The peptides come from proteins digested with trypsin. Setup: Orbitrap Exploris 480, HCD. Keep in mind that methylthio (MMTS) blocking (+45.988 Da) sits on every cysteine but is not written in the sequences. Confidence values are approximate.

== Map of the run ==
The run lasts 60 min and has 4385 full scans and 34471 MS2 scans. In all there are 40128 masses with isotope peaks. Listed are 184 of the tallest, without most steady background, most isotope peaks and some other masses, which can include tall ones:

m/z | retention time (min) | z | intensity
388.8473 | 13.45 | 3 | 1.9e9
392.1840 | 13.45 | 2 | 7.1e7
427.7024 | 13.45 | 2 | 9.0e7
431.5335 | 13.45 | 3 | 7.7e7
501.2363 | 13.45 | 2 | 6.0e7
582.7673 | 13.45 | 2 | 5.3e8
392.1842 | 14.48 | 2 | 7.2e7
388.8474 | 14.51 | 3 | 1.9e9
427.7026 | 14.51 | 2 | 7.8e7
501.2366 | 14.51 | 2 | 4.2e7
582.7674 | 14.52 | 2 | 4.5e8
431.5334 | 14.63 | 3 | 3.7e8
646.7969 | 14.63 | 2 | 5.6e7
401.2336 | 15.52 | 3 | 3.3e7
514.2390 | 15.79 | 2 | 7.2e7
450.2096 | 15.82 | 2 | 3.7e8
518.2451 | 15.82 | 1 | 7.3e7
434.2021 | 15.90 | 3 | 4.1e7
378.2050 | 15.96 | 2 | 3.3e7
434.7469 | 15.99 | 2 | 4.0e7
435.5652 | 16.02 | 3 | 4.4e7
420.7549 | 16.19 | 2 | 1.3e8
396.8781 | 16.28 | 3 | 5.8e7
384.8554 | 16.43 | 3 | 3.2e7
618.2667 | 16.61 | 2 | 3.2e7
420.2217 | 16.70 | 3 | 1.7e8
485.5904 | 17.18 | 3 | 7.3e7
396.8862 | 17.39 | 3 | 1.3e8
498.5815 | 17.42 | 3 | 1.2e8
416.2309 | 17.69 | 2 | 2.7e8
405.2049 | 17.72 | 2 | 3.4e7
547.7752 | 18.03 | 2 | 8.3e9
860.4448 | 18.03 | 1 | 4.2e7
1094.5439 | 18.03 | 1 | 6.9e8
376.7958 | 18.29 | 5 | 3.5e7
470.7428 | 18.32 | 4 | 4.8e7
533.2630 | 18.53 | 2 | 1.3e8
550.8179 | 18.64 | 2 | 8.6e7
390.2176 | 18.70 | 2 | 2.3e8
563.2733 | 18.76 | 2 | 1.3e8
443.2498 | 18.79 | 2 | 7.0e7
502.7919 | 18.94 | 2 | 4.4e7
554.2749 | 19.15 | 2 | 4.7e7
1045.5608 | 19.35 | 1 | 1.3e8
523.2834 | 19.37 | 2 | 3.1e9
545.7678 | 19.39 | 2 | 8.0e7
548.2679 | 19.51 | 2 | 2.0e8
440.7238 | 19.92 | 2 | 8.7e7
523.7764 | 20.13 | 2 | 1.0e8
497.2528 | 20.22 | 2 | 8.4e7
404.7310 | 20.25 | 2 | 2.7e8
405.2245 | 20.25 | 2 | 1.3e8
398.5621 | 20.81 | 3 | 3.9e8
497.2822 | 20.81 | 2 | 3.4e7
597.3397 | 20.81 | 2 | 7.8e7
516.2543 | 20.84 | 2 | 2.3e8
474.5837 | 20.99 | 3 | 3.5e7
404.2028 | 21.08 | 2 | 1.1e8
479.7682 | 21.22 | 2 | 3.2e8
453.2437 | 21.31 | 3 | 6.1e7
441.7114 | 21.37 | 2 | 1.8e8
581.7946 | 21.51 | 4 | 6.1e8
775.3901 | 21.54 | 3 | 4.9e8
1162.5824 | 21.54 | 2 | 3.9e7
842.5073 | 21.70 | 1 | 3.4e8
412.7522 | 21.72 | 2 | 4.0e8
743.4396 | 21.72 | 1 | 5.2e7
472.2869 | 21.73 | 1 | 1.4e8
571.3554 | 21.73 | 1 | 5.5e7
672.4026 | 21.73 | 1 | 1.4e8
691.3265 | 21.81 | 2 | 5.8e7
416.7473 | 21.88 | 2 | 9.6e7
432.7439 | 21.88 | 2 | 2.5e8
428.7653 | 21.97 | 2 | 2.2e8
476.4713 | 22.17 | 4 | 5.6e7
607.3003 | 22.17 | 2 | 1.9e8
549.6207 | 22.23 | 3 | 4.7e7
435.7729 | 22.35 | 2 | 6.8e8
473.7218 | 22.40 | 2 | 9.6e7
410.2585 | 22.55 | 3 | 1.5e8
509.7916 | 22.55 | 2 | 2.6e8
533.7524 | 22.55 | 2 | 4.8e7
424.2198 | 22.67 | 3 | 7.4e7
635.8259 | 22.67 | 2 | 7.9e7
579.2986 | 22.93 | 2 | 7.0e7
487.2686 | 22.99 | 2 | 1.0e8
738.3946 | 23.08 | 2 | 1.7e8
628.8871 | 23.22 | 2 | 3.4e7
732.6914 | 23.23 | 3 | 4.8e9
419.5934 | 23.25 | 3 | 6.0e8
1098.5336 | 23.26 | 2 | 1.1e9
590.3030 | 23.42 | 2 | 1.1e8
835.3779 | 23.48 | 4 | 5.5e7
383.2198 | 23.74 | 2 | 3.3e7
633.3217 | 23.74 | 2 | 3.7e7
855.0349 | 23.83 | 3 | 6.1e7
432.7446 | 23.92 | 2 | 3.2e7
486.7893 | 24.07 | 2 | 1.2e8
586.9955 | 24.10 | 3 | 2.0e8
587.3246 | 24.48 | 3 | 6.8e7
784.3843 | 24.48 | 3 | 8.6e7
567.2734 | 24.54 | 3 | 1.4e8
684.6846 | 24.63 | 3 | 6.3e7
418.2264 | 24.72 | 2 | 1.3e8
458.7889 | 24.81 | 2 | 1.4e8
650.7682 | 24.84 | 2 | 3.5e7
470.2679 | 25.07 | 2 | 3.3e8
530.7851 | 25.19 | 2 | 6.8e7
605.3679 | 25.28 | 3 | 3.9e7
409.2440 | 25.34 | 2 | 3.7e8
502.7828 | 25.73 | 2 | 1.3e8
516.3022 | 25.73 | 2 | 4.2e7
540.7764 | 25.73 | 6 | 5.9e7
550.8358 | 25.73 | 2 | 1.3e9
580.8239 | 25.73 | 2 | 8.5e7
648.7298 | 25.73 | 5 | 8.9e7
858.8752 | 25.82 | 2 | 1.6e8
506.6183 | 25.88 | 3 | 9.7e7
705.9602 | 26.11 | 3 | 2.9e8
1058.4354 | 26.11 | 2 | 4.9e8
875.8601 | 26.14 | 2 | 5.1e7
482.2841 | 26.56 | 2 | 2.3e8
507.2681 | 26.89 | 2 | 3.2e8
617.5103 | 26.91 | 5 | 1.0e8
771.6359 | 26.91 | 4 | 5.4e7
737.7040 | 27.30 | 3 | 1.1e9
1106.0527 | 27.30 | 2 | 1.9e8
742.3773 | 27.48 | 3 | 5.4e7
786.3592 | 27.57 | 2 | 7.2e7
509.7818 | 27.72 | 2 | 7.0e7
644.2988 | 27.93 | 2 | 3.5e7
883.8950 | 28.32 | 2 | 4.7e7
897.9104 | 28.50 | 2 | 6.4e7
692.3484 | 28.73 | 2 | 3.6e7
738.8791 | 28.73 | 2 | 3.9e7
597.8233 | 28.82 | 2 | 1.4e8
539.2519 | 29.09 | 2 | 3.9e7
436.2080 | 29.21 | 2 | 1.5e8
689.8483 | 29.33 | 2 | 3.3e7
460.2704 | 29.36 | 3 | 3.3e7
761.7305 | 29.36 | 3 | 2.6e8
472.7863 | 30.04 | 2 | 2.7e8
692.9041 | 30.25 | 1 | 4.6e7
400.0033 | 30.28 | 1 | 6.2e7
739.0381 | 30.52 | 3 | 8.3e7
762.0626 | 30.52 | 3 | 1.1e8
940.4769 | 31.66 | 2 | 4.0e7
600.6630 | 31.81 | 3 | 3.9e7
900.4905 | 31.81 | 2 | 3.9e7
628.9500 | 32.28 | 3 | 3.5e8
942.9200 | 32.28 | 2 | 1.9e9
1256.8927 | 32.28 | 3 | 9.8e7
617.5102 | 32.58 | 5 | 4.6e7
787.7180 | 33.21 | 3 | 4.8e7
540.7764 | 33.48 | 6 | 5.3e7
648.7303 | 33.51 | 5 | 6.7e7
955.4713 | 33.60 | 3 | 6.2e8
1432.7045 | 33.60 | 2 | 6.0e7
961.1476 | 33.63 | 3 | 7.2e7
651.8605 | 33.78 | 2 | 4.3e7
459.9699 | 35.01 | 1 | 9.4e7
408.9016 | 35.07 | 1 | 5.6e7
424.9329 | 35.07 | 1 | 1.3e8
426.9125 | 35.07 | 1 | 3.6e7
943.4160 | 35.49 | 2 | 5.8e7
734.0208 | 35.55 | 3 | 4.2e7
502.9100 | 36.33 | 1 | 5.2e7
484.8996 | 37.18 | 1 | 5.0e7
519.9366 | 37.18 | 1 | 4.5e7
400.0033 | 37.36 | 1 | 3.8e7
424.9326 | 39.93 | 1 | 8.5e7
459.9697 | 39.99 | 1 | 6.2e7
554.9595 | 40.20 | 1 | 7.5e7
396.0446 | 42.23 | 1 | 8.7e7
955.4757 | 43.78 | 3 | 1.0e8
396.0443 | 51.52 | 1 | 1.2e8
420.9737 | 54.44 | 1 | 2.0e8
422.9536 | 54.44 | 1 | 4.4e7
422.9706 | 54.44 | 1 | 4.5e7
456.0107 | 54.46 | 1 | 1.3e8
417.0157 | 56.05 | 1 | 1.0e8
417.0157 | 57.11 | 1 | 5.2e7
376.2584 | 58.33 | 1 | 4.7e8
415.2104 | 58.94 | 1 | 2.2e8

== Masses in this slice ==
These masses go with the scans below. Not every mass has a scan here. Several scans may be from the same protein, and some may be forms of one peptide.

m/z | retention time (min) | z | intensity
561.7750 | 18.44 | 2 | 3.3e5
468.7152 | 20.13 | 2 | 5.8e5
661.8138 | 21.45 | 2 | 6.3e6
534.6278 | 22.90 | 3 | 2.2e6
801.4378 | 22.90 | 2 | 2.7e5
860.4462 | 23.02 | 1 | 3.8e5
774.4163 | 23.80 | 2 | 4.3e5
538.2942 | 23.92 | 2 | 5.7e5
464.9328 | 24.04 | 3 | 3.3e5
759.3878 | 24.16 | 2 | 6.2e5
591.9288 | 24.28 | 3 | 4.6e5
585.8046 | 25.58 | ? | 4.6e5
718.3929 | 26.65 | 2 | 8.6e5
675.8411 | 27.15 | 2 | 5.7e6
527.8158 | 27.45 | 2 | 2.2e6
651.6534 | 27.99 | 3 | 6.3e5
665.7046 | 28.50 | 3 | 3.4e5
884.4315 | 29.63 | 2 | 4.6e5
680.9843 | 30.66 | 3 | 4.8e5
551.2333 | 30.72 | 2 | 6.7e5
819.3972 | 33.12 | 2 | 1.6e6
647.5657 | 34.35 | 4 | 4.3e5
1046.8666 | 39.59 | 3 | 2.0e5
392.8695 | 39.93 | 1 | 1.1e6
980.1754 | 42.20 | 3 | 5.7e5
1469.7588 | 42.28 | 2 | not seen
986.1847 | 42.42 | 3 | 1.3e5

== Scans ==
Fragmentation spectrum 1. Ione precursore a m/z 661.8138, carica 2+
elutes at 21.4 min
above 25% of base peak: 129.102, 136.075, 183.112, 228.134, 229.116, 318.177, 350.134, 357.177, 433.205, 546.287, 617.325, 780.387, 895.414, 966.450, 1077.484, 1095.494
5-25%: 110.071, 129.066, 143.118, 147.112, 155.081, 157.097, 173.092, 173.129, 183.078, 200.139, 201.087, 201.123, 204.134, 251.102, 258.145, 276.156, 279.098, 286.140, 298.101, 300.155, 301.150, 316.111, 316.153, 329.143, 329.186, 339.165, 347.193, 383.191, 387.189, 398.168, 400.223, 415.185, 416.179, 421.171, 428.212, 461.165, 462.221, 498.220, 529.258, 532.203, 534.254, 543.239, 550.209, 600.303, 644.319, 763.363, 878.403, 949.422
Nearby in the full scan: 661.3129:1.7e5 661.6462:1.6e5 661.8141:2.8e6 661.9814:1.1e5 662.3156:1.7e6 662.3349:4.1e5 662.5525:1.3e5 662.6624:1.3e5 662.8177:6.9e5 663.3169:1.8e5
Best hit: unassigned

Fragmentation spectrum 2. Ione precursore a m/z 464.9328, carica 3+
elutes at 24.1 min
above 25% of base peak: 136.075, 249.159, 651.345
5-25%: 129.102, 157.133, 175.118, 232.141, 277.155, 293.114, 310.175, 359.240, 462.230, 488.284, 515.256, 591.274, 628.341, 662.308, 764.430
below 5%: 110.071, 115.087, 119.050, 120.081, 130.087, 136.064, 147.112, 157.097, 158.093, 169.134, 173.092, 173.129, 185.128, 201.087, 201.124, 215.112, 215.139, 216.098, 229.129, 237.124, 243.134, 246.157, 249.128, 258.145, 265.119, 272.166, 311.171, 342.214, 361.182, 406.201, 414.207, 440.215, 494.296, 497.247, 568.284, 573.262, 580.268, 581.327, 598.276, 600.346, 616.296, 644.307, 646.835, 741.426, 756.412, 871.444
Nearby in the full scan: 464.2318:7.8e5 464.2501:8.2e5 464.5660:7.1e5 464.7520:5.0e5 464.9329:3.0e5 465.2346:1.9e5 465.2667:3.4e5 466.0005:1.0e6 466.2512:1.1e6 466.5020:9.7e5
Best hit: RQETLLASAIYK [firm]
Ion assignments: y1-H2O 129.102; y1-NH3 130.087; imm Y 136.075; y1 147.112; b4-H2O++ 249.128; y2 310.175; b3 414.207; y4 494.296; b4-H2O 497.247; b4 515.256; y5 581.327; a5 600.346; b5 628.341; b6 741.426
Apparently also in the isolation window: QSLEASLAETEGR/3 at m/z 464.23, with y1 175.118; b2 216.098; y2 232.141; y3 361.182; y4 462.230; y5 591.274; b6 616.296; y6 662.308

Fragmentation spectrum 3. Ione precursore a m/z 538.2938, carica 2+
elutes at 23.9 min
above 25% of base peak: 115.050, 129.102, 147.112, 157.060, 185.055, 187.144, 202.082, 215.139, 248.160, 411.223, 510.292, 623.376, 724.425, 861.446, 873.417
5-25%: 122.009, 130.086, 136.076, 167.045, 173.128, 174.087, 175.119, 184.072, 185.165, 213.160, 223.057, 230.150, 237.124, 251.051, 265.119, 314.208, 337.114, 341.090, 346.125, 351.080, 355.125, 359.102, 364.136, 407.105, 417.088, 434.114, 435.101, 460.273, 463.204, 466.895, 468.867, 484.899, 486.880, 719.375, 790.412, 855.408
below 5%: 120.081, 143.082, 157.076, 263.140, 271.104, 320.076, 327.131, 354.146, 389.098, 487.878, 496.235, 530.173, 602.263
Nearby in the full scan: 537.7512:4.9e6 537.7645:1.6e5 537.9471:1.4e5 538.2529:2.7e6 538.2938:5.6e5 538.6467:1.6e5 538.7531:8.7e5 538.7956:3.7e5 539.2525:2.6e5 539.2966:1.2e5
Best hit: TIAAMQEALK [firm]
Ion assignments: y1-H2O 129.102; y1-NH3 130.086; y1 147.112; a2 187.144; b2 215.139; y3-NH3 314.208; y4 460.273; y6 719.375; y7 790.412; y8 861.446
Apparently also in the isolation window: SNCTLVYTK/2 at m/z 537.75, with b2 202.082; y2 248.160; b3 351.080; y3 411.223; y4 510.292; y5 623.376; y6 724.425; y7 873.417

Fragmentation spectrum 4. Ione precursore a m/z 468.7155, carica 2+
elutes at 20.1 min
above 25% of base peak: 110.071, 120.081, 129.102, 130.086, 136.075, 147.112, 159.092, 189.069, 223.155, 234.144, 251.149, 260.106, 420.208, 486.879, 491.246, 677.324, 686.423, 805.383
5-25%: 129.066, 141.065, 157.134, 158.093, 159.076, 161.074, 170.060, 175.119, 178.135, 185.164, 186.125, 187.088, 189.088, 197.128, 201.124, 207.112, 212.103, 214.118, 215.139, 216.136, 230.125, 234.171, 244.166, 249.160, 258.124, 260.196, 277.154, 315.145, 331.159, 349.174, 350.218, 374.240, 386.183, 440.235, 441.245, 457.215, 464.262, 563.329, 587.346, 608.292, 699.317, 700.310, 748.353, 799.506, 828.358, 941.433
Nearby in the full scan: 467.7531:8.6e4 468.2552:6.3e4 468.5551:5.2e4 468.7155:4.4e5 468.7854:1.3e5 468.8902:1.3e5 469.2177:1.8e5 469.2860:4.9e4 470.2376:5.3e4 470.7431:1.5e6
Best hit: MGAWAADSK [firm]
Ion assignments: internal GA 129.066; y1-H2O 129.102; y1-NH3 130.086; y1 147.112; imm W 159.092; a2 161.074; b2 189.069; y2-H2O 216.136; y2 234.144; internal AW 258.124; b3 260.106; internal GAW 315.145; y3-H2O 331.159; y3 349.174; internal GAWA 386.183; y4 420.208; y5 491.246; y6 677.324; y8 805.383
Apparently also in the isolation window: HIVNVNLK/2 at m/z 468.78, with b2 251.149; y2 260.196; b3 350.218; y3 374.240; b4 464.262; b5 563.329; y5 587.346; y6 686.423; y7 799.506

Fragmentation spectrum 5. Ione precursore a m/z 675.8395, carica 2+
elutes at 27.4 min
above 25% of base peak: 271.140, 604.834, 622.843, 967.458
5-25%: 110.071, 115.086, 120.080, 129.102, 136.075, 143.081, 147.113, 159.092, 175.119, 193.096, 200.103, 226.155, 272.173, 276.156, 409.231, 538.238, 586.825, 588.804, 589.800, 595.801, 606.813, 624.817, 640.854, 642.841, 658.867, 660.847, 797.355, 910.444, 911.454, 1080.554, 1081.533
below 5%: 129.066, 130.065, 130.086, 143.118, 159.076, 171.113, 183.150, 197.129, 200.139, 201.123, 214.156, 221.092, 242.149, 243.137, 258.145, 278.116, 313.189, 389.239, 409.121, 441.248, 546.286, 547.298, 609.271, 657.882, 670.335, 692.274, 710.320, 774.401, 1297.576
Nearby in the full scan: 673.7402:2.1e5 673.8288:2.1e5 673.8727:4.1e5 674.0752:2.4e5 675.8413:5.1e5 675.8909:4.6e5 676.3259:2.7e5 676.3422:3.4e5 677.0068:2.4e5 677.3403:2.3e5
Best hit: AAQLGLSTACIEK [firm]
Ion assignments: a2 115.086; y1-H2O 129.102; y1-NH3 130.086; b2 143.081; y1 147.113; y2-H2O 258.145; b3 271.140; y2 276.156; internal AQL 313.189; y3 389.239; internal STAC 409.121; b5 441.248; y4 538.238; y11-H2O++ 595.801; y5 609.271; y6 710.320; y7 797.355; y8 910.444; y8 iso1 911.454; y9 967.458; y10 1080.554

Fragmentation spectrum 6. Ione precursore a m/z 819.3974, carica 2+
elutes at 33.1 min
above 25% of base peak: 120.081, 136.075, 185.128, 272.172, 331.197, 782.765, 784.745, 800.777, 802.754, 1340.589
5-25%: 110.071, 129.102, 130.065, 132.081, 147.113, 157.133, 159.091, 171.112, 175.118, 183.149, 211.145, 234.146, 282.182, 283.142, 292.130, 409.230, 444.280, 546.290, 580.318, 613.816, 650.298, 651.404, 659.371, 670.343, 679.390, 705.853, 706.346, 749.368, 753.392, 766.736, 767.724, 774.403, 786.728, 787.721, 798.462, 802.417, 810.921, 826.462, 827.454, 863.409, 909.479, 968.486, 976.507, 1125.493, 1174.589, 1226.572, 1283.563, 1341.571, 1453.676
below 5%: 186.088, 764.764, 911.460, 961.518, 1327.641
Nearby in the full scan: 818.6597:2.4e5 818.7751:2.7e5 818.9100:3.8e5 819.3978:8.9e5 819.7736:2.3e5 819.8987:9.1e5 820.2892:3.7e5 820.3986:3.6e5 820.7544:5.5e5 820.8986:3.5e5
Best hit: LALGGTCLNVGCIPSK [firm]
Ion assignments: y1-H2O 129.102; y1 147.113; a2 157.133; b2 185.128; y2 234.146; y3 331.197; y4 444.280; y6 650.298; y7 749.368; y8 863.409; y9 976.507; y10 1125.493; y12 1283.563; y13 1340.589; y14 1453.676

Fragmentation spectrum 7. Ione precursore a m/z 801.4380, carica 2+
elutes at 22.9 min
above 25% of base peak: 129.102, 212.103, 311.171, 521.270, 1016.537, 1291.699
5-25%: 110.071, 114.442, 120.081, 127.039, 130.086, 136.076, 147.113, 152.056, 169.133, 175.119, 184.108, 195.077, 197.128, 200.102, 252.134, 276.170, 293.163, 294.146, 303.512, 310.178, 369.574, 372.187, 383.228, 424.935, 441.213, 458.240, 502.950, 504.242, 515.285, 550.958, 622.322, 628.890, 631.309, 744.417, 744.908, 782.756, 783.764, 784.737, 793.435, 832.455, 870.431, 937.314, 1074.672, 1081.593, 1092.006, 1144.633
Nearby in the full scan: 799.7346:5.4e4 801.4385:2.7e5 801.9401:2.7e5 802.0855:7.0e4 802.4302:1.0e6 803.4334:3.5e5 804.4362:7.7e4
Best hit: NPVFKPSPITPNYK [firm]
Ion assignments: imm F 120.081; y1-H2O 129.102; y1-NH3 130.086; imm Y 136.076; y1 147.113; internal PV-CO 169.133; a2 184.108; b2-NH3 195.077; internal PV 197.128; b2 212.103; internal FK 276.170; b3-H2O 293.163; b3-NH3 294.146; y2 310.178; b3 311.171; b4-NH3 441.213; b4 458.240; y4-NH3 504.242; y4 521.270; y5 622.322; y13++ 744.417; y7 832.455; y9 1016.537; b10 1081.593; y10 1144.633; y11 1291.699

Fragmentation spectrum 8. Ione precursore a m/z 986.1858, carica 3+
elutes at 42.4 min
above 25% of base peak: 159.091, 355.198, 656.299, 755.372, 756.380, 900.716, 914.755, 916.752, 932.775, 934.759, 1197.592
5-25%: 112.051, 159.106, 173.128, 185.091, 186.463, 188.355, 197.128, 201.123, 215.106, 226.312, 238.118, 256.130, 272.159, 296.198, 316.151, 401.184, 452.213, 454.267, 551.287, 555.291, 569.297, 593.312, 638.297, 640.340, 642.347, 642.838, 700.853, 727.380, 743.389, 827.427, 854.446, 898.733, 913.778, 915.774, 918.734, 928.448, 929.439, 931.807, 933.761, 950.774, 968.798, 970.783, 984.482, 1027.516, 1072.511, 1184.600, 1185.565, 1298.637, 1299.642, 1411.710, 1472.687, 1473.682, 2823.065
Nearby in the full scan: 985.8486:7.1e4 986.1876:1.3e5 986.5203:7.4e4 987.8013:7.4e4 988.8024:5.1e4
Best hit: VTDVASAVAAADLVM(+15.99)ILTPDEFQSALYK selected as M+2 [fair]
Ion assignments: a2 173.128; b2 201.123; b3 316.151; y6++ 355.198; b8 743.389; y14-H2O++ 827.427; b13 1184.600; y10 1197.592; y11 1298.637; y11 iso1 1299.642; y12 1411.710

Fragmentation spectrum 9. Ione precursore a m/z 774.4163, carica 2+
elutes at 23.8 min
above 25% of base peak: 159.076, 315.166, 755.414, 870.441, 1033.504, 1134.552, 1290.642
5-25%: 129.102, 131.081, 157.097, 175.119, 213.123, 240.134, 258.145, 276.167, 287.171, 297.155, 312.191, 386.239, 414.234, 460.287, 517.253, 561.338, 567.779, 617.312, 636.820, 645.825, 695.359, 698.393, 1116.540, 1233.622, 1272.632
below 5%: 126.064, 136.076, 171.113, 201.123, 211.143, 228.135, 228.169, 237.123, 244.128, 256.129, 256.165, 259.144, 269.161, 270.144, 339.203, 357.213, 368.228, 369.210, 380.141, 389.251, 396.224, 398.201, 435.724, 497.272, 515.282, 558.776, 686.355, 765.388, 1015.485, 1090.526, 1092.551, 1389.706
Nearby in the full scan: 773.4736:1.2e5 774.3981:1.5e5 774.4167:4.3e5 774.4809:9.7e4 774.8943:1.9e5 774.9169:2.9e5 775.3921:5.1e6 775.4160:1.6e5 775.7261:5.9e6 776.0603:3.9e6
Best hit: GVVSLSSTAAVTEAQK [tentative]
Ion assignments: a2 129.102; b2 157.097; a3 228.169; b3 256.165; y2-NH3 258.145; y11 1092.551

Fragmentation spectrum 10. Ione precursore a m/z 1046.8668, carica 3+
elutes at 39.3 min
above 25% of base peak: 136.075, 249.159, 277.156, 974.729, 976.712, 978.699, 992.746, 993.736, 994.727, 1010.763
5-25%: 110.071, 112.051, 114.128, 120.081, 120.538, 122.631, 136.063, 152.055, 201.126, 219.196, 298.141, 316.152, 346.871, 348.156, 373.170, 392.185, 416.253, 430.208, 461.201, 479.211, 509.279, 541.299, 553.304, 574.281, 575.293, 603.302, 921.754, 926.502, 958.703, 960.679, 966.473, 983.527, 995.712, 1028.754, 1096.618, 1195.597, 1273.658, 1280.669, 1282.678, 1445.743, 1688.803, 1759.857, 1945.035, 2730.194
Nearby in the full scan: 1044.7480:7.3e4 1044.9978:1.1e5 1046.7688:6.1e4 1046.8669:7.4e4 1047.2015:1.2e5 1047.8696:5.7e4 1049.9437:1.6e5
Best hit: YIDSIGVAEFVALADKYADLGPLYHPTAK selected as M+1 [good]
Ion assignments: imm H 110.071; imm F 120.081; imm Y 136.075; y2-NH3 201.126; a2 249.159; b2 277.156; internal IDS-H2O 298.141; internal IDS 316.152; internal AEF 348.156; internal DSIG 373.170; b3 392.185; y4 416.253; b4-H2O 461.201; b4 479.211; y5 553.304; b5-H2O 574.281; y8 926.502; y9 983.527; y10 1096.618; y24++ 1273.658; y12 1282.678; y13 1445.743

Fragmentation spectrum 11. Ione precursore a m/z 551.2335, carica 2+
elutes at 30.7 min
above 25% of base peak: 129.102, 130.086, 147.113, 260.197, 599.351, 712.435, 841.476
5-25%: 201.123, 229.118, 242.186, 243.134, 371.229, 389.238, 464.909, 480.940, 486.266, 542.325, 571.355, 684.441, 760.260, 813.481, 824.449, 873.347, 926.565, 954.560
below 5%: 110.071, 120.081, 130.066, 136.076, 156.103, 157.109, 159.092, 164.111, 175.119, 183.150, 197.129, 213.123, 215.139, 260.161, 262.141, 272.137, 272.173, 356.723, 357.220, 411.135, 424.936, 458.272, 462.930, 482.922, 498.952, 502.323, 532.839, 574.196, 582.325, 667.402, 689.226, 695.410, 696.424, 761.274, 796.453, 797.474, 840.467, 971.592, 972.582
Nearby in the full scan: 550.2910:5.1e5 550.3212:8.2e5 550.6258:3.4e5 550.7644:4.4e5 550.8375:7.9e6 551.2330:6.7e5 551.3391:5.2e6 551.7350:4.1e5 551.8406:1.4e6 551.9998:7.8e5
Best hit: DILADYCDK [firm]
Ion assignments: y1-H2O 129.102; y1-NH3 130.086; imm Y 136.076; y1 147.113; a2 201.123; b2 229.118; y2 262.141; y3 411.135; y4 574.196; y5 689.226; y6 760.260; y7 873.347

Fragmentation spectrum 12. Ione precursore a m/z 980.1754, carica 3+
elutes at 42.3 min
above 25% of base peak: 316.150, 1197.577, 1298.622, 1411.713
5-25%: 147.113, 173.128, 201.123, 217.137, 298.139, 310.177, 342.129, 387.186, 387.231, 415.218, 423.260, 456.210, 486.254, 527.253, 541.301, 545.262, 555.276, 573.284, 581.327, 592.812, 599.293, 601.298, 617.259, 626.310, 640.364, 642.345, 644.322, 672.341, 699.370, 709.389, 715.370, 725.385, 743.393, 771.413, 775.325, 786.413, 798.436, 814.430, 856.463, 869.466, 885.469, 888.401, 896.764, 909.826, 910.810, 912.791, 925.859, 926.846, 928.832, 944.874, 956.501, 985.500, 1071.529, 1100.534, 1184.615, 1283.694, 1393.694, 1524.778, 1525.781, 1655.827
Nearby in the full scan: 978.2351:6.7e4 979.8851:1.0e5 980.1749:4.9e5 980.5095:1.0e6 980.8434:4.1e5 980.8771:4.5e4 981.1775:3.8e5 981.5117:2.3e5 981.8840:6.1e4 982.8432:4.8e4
Best hit: VTDVASAVAAADLVMILTPDEFQSALYK [firm]
Ion assignments: y1 147.113; a2 173.128; b2 201.123; b3-H2O 298.139; y2 310.177; b3 316.150; internal PDE 342.129; internal TDVA 387.186; b4 415.218; y3 423.260; b5 486.254; b6-H2O 555.276; b6 573.284; y5 581.327; y10++ 599.293; internal PDEFQ 617.259; b7-H2O 626.310; b7 644.322; y6 709.389; b8-H2O 725.385; b8 743.393; b9 814.430; y7 856.463; b10 885.469; b11 956.501; y8 985.500; b12 1071.529; y9 1100.534; b13 1184.615; y10 1197.577; b14 1283.694; y11 1298.622; y12-H2O 1393.694; y12 1411.713; y13 1524.778; y13 iso1 1525.781; y14 1655.827

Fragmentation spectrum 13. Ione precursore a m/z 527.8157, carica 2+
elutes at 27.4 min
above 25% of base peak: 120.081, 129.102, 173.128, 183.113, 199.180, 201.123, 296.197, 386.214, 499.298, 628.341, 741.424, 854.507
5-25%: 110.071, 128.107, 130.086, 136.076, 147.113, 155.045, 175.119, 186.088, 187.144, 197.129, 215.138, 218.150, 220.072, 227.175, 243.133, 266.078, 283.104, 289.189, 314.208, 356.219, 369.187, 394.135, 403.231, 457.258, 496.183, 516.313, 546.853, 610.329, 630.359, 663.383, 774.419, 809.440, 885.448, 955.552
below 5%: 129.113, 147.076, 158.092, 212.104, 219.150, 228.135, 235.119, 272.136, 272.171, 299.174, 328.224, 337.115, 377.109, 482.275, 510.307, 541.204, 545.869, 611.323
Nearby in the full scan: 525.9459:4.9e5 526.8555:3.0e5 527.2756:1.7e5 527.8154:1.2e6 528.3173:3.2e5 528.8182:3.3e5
Best hit: VTLLEIPNR [firm]
Ion assignments: imm R 129.113; y1-NH3 158.092; a2 173.128; y1 175.119; b2-H2O 183.113; internal TL-CO 187.144; internal TL-H2O 197.129; internal LL-CO 199.180; b2 201.123; internal PN 212.104; internal TL 215.138; internal LL 227.175; internal LE 243.133; y2-NH3 272.136; b3-H2O 296.197; b3 314.208; internal TLL 328.224; internal LLE 356.219; y3-NH3 369.187; y3 386.214; y4-NH3 482.275; y4 499.298; y5-H2O 610.329; y5 628.341; y6 741.424; y7 854.507; y8 955.552

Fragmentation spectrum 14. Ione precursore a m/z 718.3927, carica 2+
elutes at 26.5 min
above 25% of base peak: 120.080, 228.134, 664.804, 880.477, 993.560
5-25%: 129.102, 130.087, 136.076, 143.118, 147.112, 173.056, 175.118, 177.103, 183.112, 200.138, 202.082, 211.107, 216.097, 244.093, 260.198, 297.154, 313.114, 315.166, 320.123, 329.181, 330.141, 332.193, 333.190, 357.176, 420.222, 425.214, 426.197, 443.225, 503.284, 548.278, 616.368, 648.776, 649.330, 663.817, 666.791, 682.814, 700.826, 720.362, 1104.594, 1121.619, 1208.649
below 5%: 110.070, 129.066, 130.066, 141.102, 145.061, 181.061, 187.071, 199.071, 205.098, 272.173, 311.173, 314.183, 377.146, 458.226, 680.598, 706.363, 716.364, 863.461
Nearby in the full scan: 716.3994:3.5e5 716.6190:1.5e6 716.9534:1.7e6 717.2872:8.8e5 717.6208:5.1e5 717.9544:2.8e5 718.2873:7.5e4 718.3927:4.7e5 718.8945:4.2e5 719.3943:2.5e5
Best hit: LNSQLYTINELK [firm]
Ion assignments: y1-H2O 129.102; y1-NH3 130.087; imm Y 136.076; y1 147.112; a2 200.138; b2-NH3 211.107; b2 228.134; y2 260.198; b3-H2O 297.154; internal SQL-H2O 311.173; b3 315.166; internal SQL 329.181; internal NSQ 330.141; internal INE 357.176; b4-H2O 425.214; b4-NH3 426.197; b4 443.225; internal TINE 458.226; y4 503.284; y5 616.368; y7-NH3 863.461; y7 880.477; y8 993.560; y9-NH3 1104.594; y9 1121.619; y10 1208.649

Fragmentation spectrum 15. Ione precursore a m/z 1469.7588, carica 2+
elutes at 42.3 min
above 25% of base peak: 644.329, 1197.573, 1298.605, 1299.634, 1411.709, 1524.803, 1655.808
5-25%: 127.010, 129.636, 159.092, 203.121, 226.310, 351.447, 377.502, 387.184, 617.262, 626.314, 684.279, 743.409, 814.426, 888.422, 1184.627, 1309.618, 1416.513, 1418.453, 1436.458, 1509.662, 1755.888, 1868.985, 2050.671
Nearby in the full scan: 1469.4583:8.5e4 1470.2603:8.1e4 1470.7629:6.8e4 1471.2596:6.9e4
Same neutral mass as scan 12, at another charge and at about the same time. The peaks in common include scan 12's b7, b9, b13, y10, y11, y12, y13 and y14.
Best hit: VTDVASAVAAADLVMILTPDEFQSALYK [good]
Ion assignments: internal TDVA 387.184; b7-H2O 626.314; b7 644.329; b9 814.426; b13 1184.627; y10 1197.573; y11 1298.605; y12 1411.709; y13 1524.803; y14 1655.808

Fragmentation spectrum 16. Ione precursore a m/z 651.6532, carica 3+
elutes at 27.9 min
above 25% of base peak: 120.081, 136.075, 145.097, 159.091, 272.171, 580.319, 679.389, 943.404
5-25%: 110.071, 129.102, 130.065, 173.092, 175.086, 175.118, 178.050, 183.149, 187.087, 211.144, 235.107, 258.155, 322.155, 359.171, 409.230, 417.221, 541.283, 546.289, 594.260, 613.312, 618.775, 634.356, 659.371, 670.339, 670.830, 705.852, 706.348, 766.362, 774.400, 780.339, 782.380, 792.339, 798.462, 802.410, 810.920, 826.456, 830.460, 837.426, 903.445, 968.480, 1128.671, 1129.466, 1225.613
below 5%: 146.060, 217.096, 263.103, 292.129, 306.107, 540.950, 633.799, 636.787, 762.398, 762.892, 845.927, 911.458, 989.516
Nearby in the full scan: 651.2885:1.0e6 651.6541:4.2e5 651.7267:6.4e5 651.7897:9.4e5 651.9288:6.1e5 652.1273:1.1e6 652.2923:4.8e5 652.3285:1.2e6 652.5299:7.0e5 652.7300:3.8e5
Best hit: FDQDCGIGIKPVSLEGTK [tentative]
Ion assignments: imm F 120.081; y1-H2O 129.102; a2 235.107; b2 263.103; y8 830.460; y16-NH3++ 837.426; y16++ 845.927; y17++ 903.445; y11 1128.671

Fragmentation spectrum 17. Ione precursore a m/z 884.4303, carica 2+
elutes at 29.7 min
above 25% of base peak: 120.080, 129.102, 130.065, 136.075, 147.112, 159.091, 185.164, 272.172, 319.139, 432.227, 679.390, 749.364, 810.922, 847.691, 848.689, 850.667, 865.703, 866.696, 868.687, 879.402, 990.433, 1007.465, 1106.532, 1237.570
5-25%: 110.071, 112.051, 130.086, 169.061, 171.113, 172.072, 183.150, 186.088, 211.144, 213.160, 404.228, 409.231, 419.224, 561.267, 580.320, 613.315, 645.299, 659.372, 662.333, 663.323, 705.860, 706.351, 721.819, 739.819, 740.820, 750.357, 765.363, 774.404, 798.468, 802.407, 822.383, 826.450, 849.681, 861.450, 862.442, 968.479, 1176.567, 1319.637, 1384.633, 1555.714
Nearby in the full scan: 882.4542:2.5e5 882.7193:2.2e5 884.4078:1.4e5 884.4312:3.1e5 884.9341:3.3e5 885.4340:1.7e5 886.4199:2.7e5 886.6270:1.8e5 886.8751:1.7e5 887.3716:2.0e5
Best hit: VIGNFMVQGGGFEPGMK [firm]
Ion assignments: imm F 120.080; y1-H2O 129.102; y1-NH3 130.086; y1 147.112; internal GGG 172.072; a2 185.164; b2 213.160; internal GNF 319.139; y4 432.227; y5 561.267; b6-NH3 645.299; b6 662.333; y7 765.363; y8 822.383; y9 879.402; y10-NH3 990.433; y10 1007.465; y11 1106.532; y12 1237.570; y13 1384.633; y15 1555.714

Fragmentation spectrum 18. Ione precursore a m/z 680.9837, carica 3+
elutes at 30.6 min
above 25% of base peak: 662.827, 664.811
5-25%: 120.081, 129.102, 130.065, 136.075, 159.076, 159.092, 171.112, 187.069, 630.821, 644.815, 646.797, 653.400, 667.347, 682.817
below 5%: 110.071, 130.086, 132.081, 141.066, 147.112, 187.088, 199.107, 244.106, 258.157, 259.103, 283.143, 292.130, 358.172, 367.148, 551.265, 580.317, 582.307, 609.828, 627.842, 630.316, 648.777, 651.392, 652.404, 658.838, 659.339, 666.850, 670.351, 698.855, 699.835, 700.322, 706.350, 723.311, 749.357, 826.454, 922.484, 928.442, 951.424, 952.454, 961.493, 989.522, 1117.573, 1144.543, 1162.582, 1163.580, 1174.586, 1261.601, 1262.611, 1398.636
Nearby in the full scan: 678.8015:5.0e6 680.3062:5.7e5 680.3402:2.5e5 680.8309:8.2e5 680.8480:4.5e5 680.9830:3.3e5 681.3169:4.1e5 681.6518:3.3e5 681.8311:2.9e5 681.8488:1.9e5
Best hit: DASGNVVGFDKDIGDALCAK [good]
Ion assignments: imm F 120.081; y1-H2O 129.102; y1-NH3 130.086; y1 147.112; a2 159.076; b2 187.069; y3 367.148; y5 551.265; y13++ 699.835; b8 700.322; y7 723.311; y14++ 749.357; y9 951.424; y13 1398.636

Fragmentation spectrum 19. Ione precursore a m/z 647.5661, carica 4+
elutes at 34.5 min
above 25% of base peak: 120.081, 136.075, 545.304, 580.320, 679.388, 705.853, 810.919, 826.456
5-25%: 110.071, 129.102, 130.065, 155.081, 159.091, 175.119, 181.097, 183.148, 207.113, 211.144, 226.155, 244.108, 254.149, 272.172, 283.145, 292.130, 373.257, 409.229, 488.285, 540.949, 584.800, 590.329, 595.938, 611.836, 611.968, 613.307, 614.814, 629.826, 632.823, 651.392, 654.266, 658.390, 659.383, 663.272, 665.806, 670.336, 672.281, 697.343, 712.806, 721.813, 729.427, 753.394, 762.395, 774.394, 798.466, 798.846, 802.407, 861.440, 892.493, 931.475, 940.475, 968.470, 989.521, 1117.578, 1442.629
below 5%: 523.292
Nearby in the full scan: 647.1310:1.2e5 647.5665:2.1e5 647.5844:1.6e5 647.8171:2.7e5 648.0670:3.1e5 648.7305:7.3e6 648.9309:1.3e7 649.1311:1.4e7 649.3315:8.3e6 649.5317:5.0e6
Best hit: GFIHVDDHCATTVPGVYAIGDVVR [good]
Ion assignments: imm H 110.071; imm F 120.081; imm Y 136.075; y1 175.119; internal VPG 254.149; y3 373.257; y4 488.285; y5 545.304; y6 658.390; b12-H2O++ 663.272; b12++ 672.281; b13-H2O++ 712.806; b13++ 721.813; y7 729.427; b15++ 798.846; y8 892.493; b13 1442.629

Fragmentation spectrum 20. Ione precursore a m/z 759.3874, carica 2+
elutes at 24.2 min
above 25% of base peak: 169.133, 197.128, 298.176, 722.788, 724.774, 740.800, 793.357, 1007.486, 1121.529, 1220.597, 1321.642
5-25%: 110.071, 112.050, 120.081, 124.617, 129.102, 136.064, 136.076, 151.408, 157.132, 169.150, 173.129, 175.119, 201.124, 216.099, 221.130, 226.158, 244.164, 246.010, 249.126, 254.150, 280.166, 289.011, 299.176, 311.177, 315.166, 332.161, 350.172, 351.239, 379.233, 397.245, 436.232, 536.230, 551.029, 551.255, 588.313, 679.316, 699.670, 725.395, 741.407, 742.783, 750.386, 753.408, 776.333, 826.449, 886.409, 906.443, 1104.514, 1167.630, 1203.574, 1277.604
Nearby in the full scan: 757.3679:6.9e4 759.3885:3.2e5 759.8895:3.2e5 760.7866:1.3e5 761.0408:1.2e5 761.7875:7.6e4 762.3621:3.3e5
Best hit: PVTVNTLNQDNFR [firm]
Ion assignments: imm F 120.081; a2 169.133; internal VT-CO 173.129; y1 175.119; b2 197.128; internal VT 201.124; internal NT 216.099; b3-H2O 280.166; b3 298.176; internal TVN 315.166; b4-H2O 379.233; b4 397.245; y3 436.232; y4 551.255; y5 679.316; parent-H2O++ 750.386; y6-NH3 776.333; y6 793.357; y7 906.443; y8 1007.486; y9-NH3 1104.514; y9 1121.529; y10-NH3 1203.574; y10 1220.597; y11 1321.642

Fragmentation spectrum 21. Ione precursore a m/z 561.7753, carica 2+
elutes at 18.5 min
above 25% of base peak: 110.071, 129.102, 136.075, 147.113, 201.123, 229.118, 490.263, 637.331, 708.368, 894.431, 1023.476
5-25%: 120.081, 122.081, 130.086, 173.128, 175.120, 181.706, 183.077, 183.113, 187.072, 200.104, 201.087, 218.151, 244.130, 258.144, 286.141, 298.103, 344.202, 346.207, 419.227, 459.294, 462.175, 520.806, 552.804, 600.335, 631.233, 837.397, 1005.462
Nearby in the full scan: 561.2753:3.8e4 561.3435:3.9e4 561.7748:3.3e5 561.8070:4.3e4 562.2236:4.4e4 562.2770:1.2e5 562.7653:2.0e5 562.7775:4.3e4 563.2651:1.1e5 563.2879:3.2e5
Best hit: unidentified

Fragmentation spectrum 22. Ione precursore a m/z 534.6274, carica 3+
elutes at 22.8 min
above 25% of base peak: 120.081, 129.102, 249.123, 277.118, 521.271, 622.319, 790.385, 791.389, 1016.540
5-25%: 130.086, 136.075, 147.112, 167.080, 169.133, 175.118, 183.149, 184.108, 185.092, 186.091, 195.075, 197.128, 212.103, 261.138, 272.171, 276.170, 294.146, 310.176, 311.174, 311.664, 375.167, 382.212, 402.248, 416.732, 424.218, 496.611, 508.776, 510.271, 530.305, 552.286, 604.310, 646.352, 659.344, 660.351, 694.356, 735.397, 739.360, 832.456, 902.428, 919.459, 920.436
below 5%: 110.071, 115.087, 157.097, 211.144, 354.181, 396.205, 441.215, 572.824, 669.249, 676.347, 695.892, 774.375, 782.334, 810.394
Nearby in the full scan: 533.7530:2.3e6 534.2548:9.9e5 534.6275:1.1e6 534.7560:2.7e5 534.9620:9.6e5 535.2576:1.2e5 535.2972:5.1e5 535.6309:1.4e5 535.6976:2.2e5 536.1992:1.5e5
The same neutral mass as scan 7, in a different charge state and at about the same time. Recurring here: scan 7's b2, b3, y1, y2, y4, y5, y7 and y9.
Best hit: NPVFKPSPITPNYK [firm]
Ion assignments: imm F 120.081; y1-H2O 129.102; y1-NH3 130.086; imm Y 136.075; y1 147.112; internal PS-CO 157.097; internal PS-H2O 167.080; internal PV-CO 169.133; internal PI-CO 183.149; a2 184.108; internal PS 185.092; b2-NH3 195.075; internal PV 197.128; internal PI 211.144; b2 212.103; y4++ 261.138; internal FK 276.170; b3-NH3 294.146; y2 310.176; b3 311.174; y5++ 311.664; internal PNY 375.167; y7++ 416.732; y3 424.218; b4-NH3 441.215; y13+++ 496.611; y9++ 508.776; y4 521.271; y10++ 572.824; y5-H2O 604.310; y5 622.319; y11++ 646.352; y12++ 695.892; y6 735.397; y7 832.456; y9 1016.540

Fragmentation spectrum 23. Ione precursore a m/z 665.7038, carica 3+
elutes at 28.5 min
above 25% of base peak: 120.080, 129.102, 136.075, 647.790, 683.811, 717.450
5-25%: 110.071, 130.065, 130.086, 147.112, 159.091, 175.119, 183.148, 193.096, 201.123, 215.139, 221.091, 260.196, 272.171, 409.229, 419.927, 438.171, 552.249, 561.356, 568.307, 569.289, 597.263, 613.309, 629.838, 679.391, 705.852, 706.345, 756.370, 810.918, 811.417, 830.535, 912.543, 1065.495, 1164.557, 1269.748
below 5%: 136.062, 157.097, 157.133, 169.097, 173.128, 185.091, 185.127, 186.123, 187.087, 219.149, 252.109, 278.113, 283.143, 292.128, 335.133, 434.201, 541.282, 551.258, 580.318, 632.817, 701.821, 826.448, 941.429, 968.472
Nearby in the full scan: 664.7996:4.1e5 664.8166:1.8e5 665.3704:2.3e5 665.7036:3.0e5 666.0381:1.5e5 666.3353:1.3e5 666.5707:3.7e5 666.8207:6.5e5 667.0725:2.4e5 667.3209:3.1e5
Best hit: YGYNVKPENVIGVSTLLK selected as M+1 [firm]
Ion assignments: y1-H2O 129.102; y1-NH3 130.086; imm Y 136.075; y1 147.112; internal GV 157.097; a2 193.096; internal TL 215.139; b2 221.091; y2 260.196; internal YN 278.113; internal GYN 335.133; internal GYNV 434.201; y5 561.356; b5 597.263; y7 717.450; b15++ 811.417; y8 830.535; b9 1065.495; b10 1164.557; y12 1269.748

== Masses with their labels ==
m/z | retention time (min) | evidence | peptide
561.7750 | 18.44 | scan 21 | not assigned
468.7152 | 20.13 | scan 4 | MGAWAADSK
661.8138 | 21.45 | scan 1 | not assigned
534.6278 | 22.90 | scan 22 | NPVFKPSPITPNYK
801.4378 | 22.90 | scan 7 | NPVFKPSPITPNYK
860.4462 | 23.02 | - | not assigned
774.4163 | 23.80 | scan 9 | GVVSLSSTAAVTEAQK (uncertain)
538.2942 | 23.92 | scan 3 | TIAAMQEALK
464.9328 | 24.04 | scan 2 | RQETLLASAIYK
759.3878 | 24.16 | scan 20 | PVTVNTLNQDNFR
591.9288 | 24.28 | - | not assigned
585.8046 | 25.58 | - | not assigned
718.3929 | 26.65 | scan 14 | LNSQLYTINELK
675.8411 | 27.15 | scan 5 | AAQLGLSTACIEK
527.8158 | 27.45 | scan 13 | VTLLEIPNR
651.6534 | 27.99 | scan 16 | FDQDCGIGIKPVSLEGTK (uncertain)
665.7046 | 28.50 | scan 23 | YGYNVKPENVIGVSTLLK selected as M+1
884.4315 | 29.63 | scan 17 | VIGNFMVQGGGFEPGMK
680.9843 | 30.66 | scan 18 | DASGNVVGFDKDIGDALCAK
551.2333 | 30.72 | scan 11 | DILADYCDK
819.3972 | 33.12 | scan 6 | LALGGTCLNVGCIPSK
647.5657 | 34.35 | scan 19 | GFIHVDDHCATTVPGVYAIGDVVR
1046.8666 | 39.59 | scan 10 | YIDSIGVAEFVALADKYADLGPLYHPTAK selected as M+1
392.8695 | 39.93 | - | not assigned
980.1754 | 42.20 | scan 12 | VTDVASAVAAADLVMILTPDEFQSALYK
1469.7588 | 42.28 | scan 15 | VTDVASAVAAADLVMILTPDEFQSALYK
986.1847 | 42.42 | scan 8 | VTDVASAVAAADLVM(+15.99)ILTPDEFQSALYK selected as M+2 (uncertain)